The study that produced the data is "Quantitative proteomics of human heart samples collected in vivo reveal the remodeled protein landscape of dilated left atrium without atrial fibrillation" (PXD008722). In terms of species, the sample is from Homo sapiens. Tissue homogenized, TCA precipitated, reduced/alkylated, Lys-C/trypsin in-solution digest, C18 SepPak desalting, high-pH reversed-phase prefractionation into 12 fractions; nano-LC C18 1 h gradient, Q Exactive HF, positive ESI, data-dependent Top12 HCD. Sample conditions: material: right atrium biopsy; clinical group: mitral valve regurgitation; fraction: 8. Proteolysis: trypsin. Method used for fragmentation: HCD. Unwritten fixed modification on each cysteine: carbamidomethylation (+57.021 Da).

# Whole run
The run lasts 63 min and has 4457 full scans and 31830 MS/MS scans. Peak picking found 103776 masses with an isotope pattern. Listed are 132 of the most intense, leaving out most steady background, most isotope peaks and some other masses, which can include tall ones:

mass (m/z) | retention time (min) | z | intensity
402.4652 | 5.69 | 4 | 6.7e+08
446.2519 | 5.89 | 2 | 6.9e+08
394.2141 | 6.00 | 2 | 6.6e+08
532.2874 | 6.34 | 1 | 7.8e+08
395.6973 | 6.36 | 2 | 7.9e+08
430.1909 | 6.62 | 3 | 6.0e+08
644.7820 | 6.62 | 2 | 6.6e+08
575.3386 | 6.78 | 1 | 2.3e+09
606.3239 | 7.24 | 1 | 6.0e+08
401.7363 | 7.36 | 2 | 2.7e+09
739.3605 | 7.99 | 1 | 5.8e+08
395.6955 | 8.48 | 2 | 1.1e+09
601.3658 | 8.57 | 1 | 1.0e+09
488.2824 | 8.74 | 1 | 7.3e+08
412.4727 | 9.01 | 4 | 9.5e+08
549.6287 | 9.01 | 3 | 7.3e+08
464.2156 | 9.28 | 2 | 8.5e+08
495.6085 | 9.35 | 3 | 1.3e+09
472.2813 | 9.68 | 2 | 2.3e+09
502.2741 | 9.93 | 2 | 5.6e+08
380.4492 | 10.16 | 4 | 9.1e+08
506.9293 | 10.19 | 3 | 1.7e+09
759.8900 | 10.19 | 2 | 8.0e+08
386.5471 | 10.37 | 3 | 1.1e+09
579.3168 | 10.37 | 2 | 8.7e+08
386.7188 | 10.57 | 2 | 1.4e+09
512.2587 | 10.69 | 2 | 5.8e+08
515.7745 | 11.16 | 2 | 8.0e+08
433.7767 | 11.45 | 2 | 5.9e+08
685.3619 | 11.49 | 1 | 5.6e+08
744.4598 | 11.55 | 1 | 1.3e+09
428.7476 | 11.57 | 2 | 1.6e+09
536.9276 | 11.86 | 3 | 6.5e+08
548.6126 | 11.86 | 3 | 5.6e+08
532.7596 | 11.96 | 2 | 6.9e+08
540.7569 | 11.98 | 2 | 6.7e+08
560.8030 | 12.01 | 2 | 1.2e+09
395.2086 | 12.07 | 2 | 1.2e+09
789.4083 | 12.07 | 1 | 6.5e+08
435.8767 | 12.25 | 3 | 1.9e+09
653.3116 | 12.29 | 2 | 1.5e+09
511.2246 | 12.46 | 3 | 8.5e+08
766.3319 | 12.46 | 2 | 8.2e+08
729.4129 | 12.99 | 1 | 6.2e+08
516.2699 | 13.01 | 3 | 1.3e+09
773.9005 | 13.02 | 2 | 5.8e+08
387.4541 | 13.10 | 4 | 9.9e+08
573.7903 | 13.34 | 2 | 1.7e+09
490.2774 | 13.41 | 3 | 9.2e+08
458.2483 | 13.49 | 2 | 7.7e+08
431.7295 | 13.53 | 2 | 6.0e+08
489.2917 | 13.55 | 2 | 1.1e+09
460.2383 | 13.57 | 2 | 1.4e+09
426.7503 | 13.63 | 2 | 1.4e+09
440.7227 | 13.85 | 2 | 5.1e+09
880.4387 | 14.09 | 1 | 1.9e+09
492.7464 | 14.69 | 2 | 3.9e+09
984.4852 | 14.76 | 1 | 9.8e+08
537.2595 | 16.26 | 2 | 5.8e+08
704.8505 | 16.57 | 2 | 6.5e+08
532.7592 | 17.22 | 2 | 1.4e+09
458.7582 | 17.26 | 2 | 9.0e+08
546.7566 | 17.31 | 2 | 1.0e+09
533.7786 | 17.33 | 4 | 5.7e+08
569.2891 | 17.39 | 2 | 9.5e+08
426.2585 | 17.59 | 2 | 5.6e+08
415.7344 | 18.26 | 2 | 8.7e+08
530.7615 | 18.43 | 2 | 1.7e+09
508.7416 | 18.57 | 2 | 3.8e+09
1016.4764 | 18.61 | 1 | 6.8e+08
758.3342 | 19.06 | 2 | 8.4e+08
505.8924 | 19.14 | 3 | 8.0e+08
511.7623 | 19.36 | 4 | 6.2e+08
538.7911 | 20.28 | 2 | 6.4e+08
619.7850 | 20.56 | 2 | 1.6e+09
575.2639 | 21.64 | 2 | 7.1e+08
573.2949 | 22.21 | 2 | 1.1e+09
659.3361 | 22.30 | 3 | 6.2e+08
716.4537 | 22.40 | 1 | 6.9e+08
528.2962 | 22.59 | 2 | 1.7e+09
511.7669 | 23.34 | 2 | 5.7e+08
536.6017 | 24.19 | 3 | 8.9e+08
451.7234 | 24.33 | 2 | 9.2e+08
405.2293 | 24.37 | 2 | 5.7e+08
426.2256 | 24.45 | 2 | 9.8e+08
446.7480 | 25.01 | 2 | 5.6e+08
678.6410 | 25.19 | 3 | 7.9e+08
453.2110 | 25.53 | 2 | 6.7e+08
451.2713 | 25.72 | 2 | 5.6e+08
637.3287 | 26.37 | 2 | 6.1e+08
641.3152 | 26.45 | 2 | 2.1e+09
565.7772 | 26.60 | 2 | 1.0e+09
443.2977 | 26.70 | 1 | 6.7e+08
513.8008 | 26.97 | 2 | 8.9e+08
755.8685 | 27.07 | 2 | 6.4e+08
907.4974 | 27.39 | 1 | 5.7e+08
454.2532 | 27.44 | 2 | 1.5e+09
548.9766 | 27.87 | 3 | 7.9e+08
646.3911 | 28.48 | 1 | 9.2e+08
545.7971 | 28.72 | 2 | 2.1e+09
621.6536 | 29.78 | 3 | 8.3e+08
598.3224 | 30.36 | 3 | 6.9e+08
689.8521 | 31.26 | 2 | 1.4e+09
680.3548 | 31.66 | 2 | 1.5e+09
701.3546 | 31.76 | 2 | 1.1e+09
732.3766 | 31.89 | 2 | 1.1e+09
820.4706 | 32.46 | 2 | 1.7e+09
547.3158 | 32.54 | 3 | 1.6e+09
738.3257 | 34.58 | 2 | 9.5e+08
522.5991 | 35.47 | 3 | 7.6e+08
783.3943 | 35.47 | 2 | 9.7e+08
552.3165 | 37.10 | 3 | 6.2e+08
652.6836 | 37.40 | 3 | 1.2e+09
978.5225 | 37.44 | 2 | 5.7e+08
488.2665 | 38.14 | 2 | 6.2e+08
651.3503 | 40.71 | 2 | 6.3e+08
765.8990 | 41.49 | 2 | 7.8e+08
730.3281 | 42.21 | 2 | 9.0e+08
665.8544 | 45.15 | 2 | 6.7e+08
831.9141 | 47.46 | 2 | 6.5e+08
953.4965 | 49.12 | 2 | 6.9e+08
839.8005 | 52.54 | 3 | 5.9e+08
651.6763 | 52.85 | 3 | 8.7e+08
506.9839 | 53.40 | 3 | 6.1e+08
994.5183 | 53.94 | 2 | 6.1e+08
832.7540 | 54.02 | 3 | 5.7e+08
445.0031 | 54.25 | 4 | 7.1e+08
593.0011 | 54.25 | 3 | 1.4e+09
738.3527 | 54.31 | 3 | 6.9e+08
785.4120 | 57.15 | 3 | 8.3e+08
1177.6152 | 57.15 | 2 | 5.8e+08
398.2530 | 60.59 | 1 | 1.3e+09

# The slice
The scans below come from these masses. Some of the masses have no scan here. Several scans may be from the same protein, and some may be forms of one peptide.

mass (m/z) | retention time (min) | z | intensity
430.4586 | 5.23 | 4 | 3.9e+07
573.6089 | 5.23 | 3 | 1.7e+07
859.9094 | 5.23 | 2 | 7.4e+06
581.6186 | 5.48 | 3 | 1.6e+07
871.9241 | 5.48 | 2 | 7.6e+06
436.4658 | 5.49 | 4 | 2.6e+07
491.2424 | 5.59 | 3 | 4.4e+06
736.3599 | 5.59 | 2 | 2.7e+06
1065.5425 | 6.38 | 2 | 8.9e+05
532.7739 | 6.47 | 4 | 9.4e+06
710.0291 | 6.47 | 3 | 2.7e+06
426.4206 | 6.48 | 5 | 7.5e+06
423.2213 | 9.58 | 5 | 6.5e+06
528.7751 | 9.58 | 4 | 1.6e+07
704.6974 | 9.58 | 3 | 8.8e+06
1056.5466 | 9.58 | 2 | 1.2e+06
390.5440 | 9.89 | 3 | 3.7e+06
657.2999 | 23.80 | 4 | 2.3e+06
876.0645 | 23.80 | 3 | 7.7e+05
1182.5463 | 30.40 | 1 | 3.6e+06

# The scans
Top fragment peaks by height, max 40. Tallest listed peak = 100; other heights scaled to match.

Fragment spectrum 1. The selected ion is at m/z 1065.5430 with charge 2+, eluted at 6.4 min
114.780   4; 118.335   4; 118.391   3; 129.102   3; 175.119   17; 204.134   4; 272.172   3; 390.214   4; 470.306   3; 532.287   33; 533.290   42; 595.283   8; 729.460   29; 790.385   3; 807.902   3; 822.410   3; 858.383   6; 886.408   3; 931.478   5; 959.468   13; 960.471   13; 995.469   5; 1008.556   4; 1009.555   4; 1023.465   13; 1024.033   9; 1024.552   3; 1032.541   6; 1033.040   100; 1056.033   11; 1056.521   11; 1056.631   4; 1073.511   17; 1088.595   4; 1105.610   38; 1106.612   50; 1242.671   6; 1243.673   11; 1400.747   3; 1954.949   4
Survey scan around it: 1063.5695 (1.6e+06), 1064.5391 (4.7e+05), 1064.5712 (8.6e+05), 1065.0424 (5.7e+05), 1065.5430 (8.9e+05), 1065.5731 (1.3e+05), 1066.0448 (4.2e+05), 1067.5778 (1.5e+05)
Best hit: GSIKEM[Oxidation]SHHPPGHTVVKDR via the M+2 peak (weak)
Source protein: Sarcoplasmic reticulum histidine-rich calcium-binding protein (HRC, P23327), if the peptide is right
Fragment assignments:
| m/z | ion |
|---|---|
| 175.12 | y1 |
| 1008.56 | y9 |
| 1105.61 | y10 |
| 1242.67 | y11 |
| 886.41 | b8 |
| 1023.47 | b9 |
| 822.41 | b8-CH4SO |
| 959.47 | b9-CH4SO |
| 1056.52 | b10-CH4SO |
| 995.47 | a9 |
| 1032.54 | precursor-CH4SO++ |
| 1056.03 | precursor-NH3++ |
| 960.47 | b9-CH4SO isotope |
| 1009.56 | y9 isotope |
| 1033.04 | precursor-CH4SO++ isotope |
| 1106.61 | y10 isotope |
| 1243.67 | y11 isotope |

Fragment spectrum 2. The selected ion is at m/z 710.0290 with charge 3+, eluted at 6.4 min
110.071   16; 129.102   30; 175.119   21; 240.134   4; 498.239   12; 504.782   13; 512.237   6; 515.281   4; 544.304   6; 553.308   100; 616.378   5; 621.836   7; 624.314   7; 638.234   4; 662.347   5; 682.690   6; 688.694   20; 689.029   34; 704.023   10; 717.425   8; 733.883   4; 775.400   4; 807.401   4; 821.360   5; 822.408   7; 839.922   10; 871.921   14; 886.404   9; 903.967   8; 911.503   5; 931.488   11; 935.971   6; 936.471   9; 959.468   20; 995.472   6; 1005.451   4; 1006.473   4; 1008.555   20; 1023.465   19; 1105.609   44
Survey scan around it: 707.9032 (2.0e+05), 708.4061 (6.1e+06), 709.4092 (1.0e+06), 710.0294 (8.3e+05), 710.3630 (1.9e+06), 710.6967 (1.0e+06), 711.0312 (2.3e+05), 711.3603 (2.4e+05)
Best hit: GSIKEM[Oxidation]SHHPPGHTVVKDR (very strong)
Source protein: Sarcoplasmic reticulum histidine-rich calcium-binding protein (HRC, P23327)
Fragment assignments:
| m/z | ion |
|---|---|
| 175.12 | y1 |
| 616.38 | y5 |
| 717.43 | y6 |
| 911.50 | y8 |
| 1008.56 | y9 |
| 504.78 | y9++ |
| 1105.61 | y10 |
| 553.31 | y10++ |
| 621.84 | y11++ |
| 733.88 | y13++ |
| 807.40 | y14++ |
| 871.92 | y15++ |
| 935.97 | y16++ |
| 624.31 | y16+++ |
| 515.28 | b5 |
| 886.40 | b8 |
| 1023.47 | b9 |
| 512.24 | b9++ |
| 544.30 | y10-H2O++ |
| 775.40 | y14-CH4SO++ |
| 839.92 | y15-CH4SO++ |
| 903.97 | y16-CH4SO++ |
| 240.13 | b3-H2O |
| 822.41 | b8-CH4SO |
| 959.47 | b9-CH4SO |
| 1005.45 | b9-H2O |
| 995.47 | a9 |
| 688.69 | precursor-CH4SO+++ |
| 704.02 | precursor-H2O+++ |
| 110.07 | Imm-H |
| 689.03 | precursor-CH4SO+++ isotope |
| 936.47 | y16++ isotope |

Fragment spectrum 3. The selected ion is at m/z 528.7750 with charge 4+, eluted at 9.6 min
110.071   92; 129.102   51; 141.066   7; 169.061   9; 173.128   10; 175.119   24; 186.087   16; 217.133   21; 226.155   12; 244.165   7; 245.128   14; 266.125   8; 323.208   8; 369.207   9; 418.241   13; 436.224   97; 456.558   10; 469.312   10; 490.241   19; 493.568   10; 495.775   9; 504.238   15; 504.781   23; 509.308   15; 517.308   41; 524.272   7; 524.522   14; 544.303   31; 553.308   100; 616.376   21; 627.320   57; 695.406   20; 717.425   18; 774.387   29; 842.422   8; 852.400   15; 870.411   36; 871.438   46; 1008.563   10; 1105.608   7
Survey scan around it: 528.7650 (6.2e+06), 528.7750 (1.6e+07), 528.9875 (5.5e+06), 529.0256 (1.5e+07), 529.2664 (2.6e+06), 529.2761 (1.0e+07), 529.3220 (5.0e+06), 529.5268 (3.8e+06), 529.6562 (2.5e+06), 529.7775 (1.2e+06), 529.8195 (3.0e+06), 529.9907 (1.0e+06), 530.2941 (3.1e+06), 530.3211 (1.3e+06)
Against scan 2, the neutral mass is about 15.99 Da lighter. The peaks in common include scan 2's y1, y5, y6, y9, y9++, y10 and y10++. Shifted by that mass, divided by the ion's charge: scan 2's b8 to 870.41, b9++ to 504.24.
Best hit: GSIKEMSHHPPGHTVVKDR (strong)
Source protein: Sarcoplasmic reticulum histidine-rich calcium-binding protein (HRC, P23327)
Fragment assignments:
| m/z | ion |
|---|---|
| 175.12 | y1 |
| 418.24 | y3 |
| 517.31 | y4 |
| 616.38 | y5 |
| 717.43 | y6 |
| 1008.56 | y9 |
| 504.78 | y9++ |
| 1105.61 | y10 |
| 553.31 | y10++ |
| 369.21 | y10+++ |
| 870.41 | b8 |
| 504.24 | b9++ |
| 495.78 | y9-H2O++ |
| 544.30 | y10-H2O++ |
| 852.40 | b8-H2O |
| 842.42 | a8 |
| 524.27 | precursor-H2O++++ |
| 524.52 | precursor-NH3++++ |
| 490.24 | int(PPGHT) |
| 110.07 | Imm-H |

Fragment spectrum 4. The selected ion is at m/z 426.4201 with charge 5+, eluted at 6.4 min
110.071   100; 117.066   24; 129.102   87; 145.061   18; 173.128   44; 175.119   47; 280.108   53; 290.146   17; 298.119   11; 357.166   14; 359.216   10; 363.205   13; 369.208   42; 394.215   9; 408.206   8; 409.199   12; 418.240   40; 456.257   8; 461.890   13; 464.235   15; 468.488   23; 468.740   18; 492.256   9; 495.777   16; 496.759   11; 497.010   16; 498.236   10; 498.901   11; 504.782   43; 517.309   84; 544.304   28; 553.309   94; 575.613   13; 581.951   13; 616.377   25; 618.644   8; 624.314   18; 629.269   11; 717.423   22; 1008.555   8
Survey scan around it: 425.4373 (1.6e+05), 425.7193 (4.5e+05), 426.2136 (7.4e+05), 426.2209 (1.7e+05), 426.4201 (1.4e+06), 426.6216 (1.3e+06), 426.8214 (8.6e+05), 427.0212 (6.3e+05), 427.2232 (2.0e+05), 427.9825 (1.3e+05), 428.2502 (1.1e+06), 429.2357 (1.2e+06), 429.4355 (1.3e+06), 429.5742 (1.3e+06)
Same neutral mass as scan 2, in a different charge state and at about the same time. Shared peaks include that scan's y1, y5, y6, y9, y9++, y10++ and y16+++.
Best hit: GSIKEM[Oxidation]SHHPPGHTVVKDR (very strong)
Source protein: Sarcoplasmic reticulum histidine-rich calcium-binding protein (HRC, P23327)
Fragment assignments:
| m/z | ion |
|---|---|
| 175.12 | y1 |
| 290.15 | y2 |
| 418.24 | y3 |
| 517.31 | y4 |
| 616.38 | y5 |
| 717.42 | y6 |
| 359.22 | y6++ |
| 456.26 | y8++ |
| 1008.56 | y9 |
| 504.78 | y9++ |
| 553.31 | y10++ |
| 369.21 | y10+++ |
| 624.31 | y16+++ |
| 145.06 | b2 |
| 495.78 | y9-H2O++ |
| 544.30 | y10-H2O++ |
| 117.07 | a2 |
| 492.26 | int(PGHTV) |
| 110.07 | Imm-H |

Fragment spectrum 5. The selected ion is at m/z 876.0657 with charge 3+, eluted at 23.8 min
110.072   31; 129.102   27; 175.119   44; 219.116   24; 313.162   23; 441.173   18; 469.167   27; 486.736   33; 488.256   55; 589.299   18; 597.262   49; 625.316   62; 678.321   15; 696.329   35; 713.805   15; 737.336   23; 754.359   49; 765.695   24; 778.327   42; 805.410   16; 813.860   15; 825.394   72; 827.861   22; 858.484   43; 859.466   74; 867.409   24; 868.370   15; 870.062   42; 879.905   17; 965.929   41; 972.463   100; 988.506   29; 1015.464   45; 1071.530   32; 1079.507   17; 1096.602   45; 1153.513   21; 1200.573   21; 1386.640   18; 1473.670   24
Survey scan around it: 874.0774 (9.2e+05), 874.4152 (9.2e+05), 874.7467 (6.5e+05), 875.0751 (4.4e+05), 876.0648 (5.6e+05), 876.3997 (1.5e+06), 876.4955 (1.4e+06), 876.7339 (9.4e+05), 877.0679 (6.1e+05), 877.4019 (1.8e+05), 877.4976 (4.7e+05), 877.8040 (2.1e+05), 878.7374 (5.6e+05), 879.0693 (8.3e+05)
Best hit: SQ[Deamidated]DHKVGDEGVSGEEVFAEHGGQAR (strong)
Source protein: Sarcoplasmic reticulum histidine-rich calcium-binding protein (HRC, P23327)
Fragment assignments:
| m/z | ion |
|---|---|
| 175.12 | y1 |
| 488.26 | y5 |
| 625.32 | y6 |
| 313.16 | y6++ |
| 754.36 | y7 |
| 825.39 | y8 |
| 972.46 | y9 |
| 486.74 | y9++ |
| 1071.53 | y10 |
| 1200.57 | y11 |
| 1386.64 | y13 |
| 1473.67 | y14 |
| 737.34 | y14++ |
| 879.91 | y17++ |
| 965.93 | y19++ |
| 1015.46 | y20++ |
| 1079.51 | y21++ |
| 765.70 | y22+++ |
| 469.17 | b4 |
| 597.26 | b5 |
| 696.33 | b6 |
| 868.37 | b8 |
| 1153.51 | b11 |
| 713.81 | b14++ |
| 778.33 | b15++ |
| 827.86 | b16++ |
| 678.32 | b6-H2O |
| 441.17 | a4 |
| 870.06 | precursor-H2O+++ |
| 110.07 | Imm-H |

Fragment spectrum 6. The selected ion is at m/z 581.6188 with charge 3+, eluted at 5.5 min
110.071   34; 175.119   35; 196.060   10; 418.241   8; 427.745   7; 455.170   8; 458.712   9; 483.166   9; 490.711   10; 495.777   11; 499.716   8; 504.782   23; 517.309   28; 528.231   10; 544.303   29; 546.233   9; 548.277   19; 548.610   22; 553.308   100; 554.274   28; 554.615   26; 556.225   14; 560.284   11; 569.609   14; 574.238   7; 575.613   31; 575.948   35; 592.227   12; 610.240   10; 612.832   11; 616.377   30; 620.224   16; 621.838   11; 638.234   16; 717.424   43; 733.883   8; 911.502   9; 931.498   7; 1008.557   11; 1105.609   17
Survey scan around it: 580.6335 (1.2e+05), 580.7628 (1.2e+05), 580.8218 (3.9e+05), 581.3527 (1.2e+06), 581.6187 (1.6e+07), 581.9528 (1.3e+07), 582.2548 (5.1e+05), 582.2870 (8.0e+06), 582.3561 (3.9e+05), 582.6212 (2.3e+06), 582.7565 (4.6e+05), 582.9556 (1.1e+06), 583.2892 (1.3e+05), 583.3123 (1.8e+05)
Compared with scan 4, this peptide measures about 385.23 Da lighter. The peaks in common include scan 4's y1, y3, y4, y5, y6, y9, y9++ and y10++.
Best hit: EM[Oxidation]SHHPPGHTVVKDR (very strong)
Source protein: Sarcoplasmic reticulum histidine-rich calcium-binding protein (HRC, P23327)
Fragment assignments:
| m/z | ion |
|---|---|
| 175.12 | y1 |
| 418.24 | y3 |
| 517.31 | y4 |
| 616.38 | y5 |
| 717.42 | y6 |
| 427.75 | y7++ |
| 911.50 | y8 |
| 1008.56 | y9 |
| 504.78 | y9++ |
| 1105.61 | y10 |
| 553.31 | y10++ |
| 621.84 | y11++ |
| 733.88 | y13++ |
| 638.23 | b5 |
| 495.78 | y9-H2O++ |
| 544.30 | y10-H2O++ |
| 612.83 | y11-H2O++ |
| 483.17 | b4-H2O |
| 574.24 | b5-CH4SO |
| 620.22 | b5-H2O |
| 610.24 | a5 |
| 560.28 | precursor-CH4SO+++ |
| 575.61 | precursor-H2O+++ |
| 575.95 | precursor-NH3+++ |
| 110.07 | Imm-H |

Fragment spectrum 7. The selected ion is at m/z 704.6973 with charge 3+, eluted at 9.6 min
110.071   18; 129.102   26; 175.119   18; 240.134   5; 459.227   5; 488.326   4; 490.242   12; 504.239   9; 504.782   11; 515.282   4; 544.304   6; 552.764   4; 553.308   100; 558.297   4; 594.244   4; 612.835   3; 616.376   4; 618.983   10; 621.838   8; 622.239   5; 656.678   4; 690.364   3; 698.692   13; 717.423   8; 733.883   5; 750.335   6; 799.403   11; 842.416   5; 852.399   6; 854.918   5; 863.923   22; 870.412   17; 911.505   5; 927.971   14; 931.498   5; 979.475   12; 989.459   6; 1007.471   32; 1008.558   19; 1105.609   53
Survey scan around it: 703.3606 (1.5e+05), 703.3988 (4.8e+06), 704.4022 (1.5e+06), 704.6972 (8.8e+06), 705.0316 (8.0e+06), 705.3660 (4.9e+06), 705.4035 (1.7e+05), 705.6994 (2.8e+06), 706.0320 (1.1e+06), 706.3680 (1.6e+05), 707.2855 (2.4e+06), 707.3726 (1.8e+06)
Same neutral mass as scan 3, in a different charge state and at about the same time. Shared peaks include scan 3's b9++, y1, y5, y6, y9, y9++, y10 and y10++.
Best hit: GSIKEMSHHPPGHTVVKDR (very strong)
Source protein: Sarcoplasmic reticulum histidine-rich calcium-binding protein (HRC, P23327)
Fragment assignments:
| m/z | ion |
|---|---|
| 175.12 | y1 |
| 616.38 | y5 |
| 717.42 | y6 |
| 911.51 | y8 |
| 1008.56 | y9 |
| 504.78 | y9++ |
| 1105.61 | y10 |
| 553.31 | y10++ |
| 621.84 | y11++ |
| 690.36 | y12++ |
| 733.88 | y13++ |
| 799.40 | y14++ |
| 863.92 | y15++ |
| 927.97 | y16++ |
| 618.98 | y16+++ |
| 656.68 | y17+++ |
| 515.28 | b5 |
| 870.41 | b8 |
| 1007.47 | b9 |
| 504.24 | b9++ |
| 552.76 | b10++ |
| 544.30 | y10-H2O++ |
| 612.84 | y11-H2O++ |
| 854.92 | y15-H2O++ |
| 240.13 | b3-H2O |
| 852.40 | b8-H2O |
| 989.46 | b9-H2O |
| 842.42 | a8 |
| 979.48 | a9 |
| 698.69 | precursor-H2O+++ |
| 490.24 | int(PPGHT) |
| 110.07 | Imm-H |

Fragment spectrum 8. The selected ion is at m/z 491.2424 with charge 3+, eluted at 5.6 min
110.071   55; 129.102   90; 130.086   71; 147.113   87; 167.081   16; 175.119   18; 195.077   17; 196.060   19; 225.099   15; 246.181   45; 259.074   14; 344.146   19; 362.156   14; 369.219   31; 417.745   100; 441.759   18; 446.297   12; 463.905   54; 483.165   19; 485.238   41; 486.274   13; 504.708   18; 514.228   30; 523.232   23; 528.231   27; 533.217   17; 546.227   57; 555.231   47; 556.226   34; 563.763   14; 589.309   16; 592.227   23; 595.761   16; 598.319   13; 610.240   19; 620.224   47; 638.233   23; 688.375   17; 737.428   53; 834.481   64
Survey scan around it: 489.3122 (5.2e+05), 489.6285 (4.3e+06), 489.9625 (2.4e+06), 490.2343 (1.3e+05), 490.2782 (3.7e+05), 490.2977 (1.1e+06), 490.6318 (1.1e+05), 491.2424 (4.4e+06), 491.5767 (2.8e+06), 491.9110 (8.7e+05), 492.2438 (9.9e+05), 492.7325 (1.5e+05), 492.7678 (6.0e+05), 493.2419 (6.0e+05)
Compared with scan 6, this peptide measures about 271.13 Da lighter. Recurring here: scan 6's b5. Moved by the same mass, divided by the ion's charge: that scan's y3 to 147.11 (y1 here), y4 to 246.18 (y2 here), y6 to 446.30 (y4 here), y9 to 737.43 (y7 here), y9++ to 369.22 (y7++ here).
Best hit: EM[Oxidation]SHHPPGHTVVK (very strong)
Source protein: Sarcoplasmic reticulum histidine-rich calcium-binding protein (HRC, P23327)
Fragment assignments:
| m/z | ion |
|---|---|
| 147.11 | y1 |
| 246.18 | y2 |
| 446.30 | y4 |
| 737.43 | y7 |
| 369.22 | y7++ |
| 834.48 | y8 |
| 417.75 | y8++ |
| 486.27 | y9++ |
| 598.32 | y11++ |
| 638.23 | b5 |
| 129.10 | y1-H2O |
| 130.09 | y1-NH3 |
| 589.31 | y11-H2O++ |
| 259.07 | b2-H2O |
| 483.17 | b4-H2O |
| 620.22 | b5-H2O |
| 504.71 | b9-H2O++ |
| 555.23 | b10-H2O++ |
| 610.24 | a5 |
| 485.24 | precursor-H2O+++ |
| 225.10 | int(SH) |
| 344.15 | int(SHH-H2O) |
| 362.16 | int(SHH) |
| 110.07 | Imm-H |

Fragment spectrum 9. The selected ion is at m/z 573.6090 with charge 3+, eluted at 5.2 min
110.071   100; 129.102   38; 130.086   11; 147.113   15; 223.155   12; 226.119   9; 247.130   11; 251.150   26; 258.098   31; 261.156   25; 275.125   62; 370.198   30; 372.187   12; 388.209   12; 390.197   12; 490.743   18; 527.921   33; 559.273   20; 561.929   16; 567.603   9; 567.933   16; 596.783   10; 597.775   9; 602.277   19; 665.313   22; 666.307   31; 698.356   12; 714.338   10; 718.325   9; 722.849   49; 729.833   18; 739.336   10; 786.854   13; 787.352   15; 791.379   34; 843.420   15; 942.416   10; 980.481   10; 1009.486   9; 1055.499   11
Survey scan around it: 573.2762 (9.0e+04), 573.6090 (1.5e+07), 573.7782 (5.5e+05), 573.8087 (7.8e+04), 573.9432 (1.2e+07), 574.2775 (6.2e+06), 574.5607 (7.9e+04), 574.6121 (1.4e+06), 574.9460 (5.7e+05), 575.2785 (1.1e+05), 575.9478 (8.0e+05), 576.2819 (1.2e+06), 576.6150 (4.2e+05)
Best hit: HHLHSPRDHPDENK (very strong)
Source protein: Sarcoplasmic reticulum histidine-rich calcium-binding protein (HRC, P23327)
Fragment assignments:
| m/z | ion |
|---|---|
| 147.11 | y1 |
| 261.16 | y2 |
| 390.20 | y3 |
| 602.28 | y5 |
| 739.34 | y6 |
| 597.78 | y10++ |
| 666.31 | y11++ |
| 722.85 | y12++ |
| 791.38 | y13++ |
| 527.92 | y13+++ |
| 275.13 | b2 |
| 388.21 | b3 |
| 980.48 | b8 |
| 490.74 | b8++ |
| 559.27 | b9++ |
| 665.31 | b11++ |
| 729.83 | b12++ |
| 786.85 | b13++ |
| 129.10 | y1-H2O |
| 130.09 | y1-NH3 |
| 372.19 | y3-H2O |
| 714.34 | y12-NH3++ |
| 370.20 | b3-H2O |
| 247.13 | a2 |
| 567.60 | precursor-H2O+++ |
| 567.93 | precursor-NH3+++ |
| 223.16 | int(HL-CO) |
| 251.15 | int(HL) |
| 718.33 | int(PRDHPD) |
| 110.07 | Imm-H |
| 787.35 | b13++ isotope |

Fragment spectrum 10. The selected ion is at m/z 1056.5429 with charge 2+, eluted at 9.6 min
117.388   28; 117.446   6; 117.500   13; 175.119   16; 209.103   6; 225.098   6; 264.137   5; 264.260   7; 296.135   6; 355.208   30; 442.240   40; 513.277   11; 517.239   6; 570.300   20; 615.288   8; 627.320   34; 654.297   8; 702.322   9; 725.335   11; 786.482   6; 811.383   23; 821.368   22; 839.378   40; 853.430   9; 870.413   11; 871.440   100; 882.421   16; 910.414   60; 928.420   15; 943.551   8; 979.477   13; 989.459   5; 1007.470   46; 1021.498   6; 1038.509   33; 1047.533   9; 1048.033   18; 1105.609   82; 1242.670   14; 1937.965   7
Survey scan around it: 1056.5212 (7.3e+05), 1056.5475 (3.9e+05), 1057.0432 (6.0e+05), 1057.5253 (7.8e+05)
Same neutral mass as scan 3, in a different charge state and at about the same time. Shared peaks include that scan's b8, y1 and y10.
Best hit: GSIKEMSHHPPGHTVVKDR (weak)
Source protein: Sarcoplasmic reticulum histidine-rich calcium-binding protein (HRC, P23327), if the peptide is right
Fragment assignments:
| m/z | ion |
|---|---|
| 175.12 | y1 |
| 1105.61 | y10 |
| 1242.67 | y11 |
| 870.41 | b8 |
| 1007.47 | b9 |
| 1937.97 | b18 |
| 989.46 | b9-H2O |
| 979.48 | a9 |
| 1047.53 | precursor-H2O++ |
| 1048.03 | precursor-NH3++ |
| 296.14 | int(GHT) |

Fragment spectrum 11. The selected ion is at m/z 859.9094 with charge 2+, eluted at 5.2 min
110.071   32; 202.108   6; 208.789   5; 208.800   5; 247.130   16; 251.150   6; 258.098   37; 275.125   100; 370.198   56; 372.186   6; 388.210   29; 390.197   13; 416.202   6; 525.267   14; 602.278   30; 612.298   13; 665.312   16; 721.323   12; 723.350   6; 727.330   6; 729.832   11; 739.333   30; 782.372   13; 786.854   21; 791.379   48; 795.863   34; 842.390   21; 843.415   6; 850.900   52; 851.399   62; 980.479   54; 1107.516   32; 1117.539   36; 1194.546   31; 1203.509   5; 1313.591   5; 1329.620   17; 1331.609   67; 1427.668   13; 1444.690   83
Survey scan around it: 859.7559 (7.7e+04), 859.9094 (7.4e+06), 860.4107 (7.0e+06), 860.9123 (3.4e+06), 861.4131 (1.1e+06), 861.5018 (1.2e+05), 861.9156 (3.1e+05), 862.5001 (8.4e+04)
The same neutral mass as scan 9, in a different charge state and at about the same time. The peaks in common include that scan's b8, b11++, b12++, b13++, y3, y5, y6 and y13++.
Best hit: HHLHSPRDHPDENK (very strong)
Source protein: Sarcoplasmic reticulum histidine-rich calcium-binding protein (HRC, P23327)
Fragment assignments:
| m/z | ion |
|---|---|
| 390.20 | y3 |
| 602.28 | y5 |
| 739.33 | y6 |
| 1107.52 | y9 |
| 1194.55 | y10 |
| 1331.61 | y11 |
| 1444.69 | y12 |
| 791.38 | y13++ |
| 275.13 | b2 |
| 388.21 | b3 |
| 525.27 | b4 |
| 612.30 | b5 |
| 980.48 | b8 |
| 1117.54 | b9 |
| 1329.62 | b11 |
| 665.31 | b11++ |
| 729.83 | b12++ |
| 786.85 | b13++ |
| 372.19 | y3-H2O |
| 721.32 | y6-H2O |
| 1313.59 | y11-H2O |
| 1427.67 | y12-NH3 |
| 782.37 | y13-H2O++ |
| 370.20 | b3-H2O |
| 247.13 | a2 |
| 850.90 | precursor-H2O++ |
| 851.40 | precursor-NH3++ |
| 251.15 | int(HL) |
| 110.07 | Imm-H |

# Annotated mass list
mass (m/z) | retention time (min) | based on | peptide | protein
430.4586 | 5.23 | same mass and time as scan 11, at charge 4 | HHLHSPRDHPDENK | HRC
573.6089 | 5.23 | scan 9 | HHLHSPRDHPDENK | HRC
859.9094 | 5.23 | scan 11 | HHLHSPRDHPDENK | HRC
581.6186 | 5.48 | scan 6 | EM[Oxidation]SHHPPGHTVVKDR | HRC
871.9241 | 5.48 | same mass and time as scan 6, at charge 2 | EM[Oxidation]SHHPPGHTVVKDR | HRC
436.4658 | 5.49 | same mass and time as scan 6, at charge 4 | EM[Oxidation]SHHPPGHTVVKDR | HRC
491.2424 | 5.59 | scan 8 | EM[Oxidation]SHHPPGHTVVK | HRC
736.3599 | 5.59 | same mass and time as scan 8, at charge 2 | EM[Oxidation]SHHPPGHTVVK | HRC
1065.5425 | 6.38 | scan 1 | GSIKEM[Oxidation]SHHPPGHTVVKDR via the M+2 peak (uncertain) | HRC, if the peptide is right
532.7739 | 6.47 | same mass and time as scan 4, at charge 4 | GSIKEM[Oxidation]SHHPPGHTVVKDR | HRC
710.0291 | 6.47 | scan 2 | GSIKEM[Oxidation]SHHPPGHTVVKDR | HRC
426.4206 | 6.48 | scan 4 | GSIKEM[Oxidation]SHHPPGHTVVKDR | HRC
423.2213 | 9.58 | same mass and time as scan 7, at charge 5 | GSIKEMSHHPPGHTVVKDR | HRC
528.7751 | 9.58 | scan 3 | GSIKEMSHHPPGHTVVKDR | HRC
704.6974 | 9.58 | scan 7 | GSIKEMSHHPPGHTVVKDR | HRC
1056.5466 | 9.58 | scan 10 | GSIKEMSHHPPGHTVVKDR (uncertain) | HRC, if the peptide is right
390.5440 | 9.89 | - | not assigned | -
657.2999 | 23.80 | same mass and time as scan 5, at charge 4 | SQ[Deamidated]DHKVGDEGVSGEEVFAEHGGQAR | HRC
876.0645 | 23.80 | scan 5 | SQ[Deamidated]DHKVGDEGVSGEEVFAEHGGQAR | HRC
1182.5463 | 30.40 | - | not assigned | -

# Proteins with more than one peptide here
- Scans 2, 3, 4, 5, 6, 7, 8, 9 and 11: 5 peptides of Sarcoplasmic reticulum histidine-rich calcium-binding protein (HRC, P23327). These scans cover residues 59-72, 108-132 and 456-474 of its 699 residues. Scans 1 and 10 may belong here too.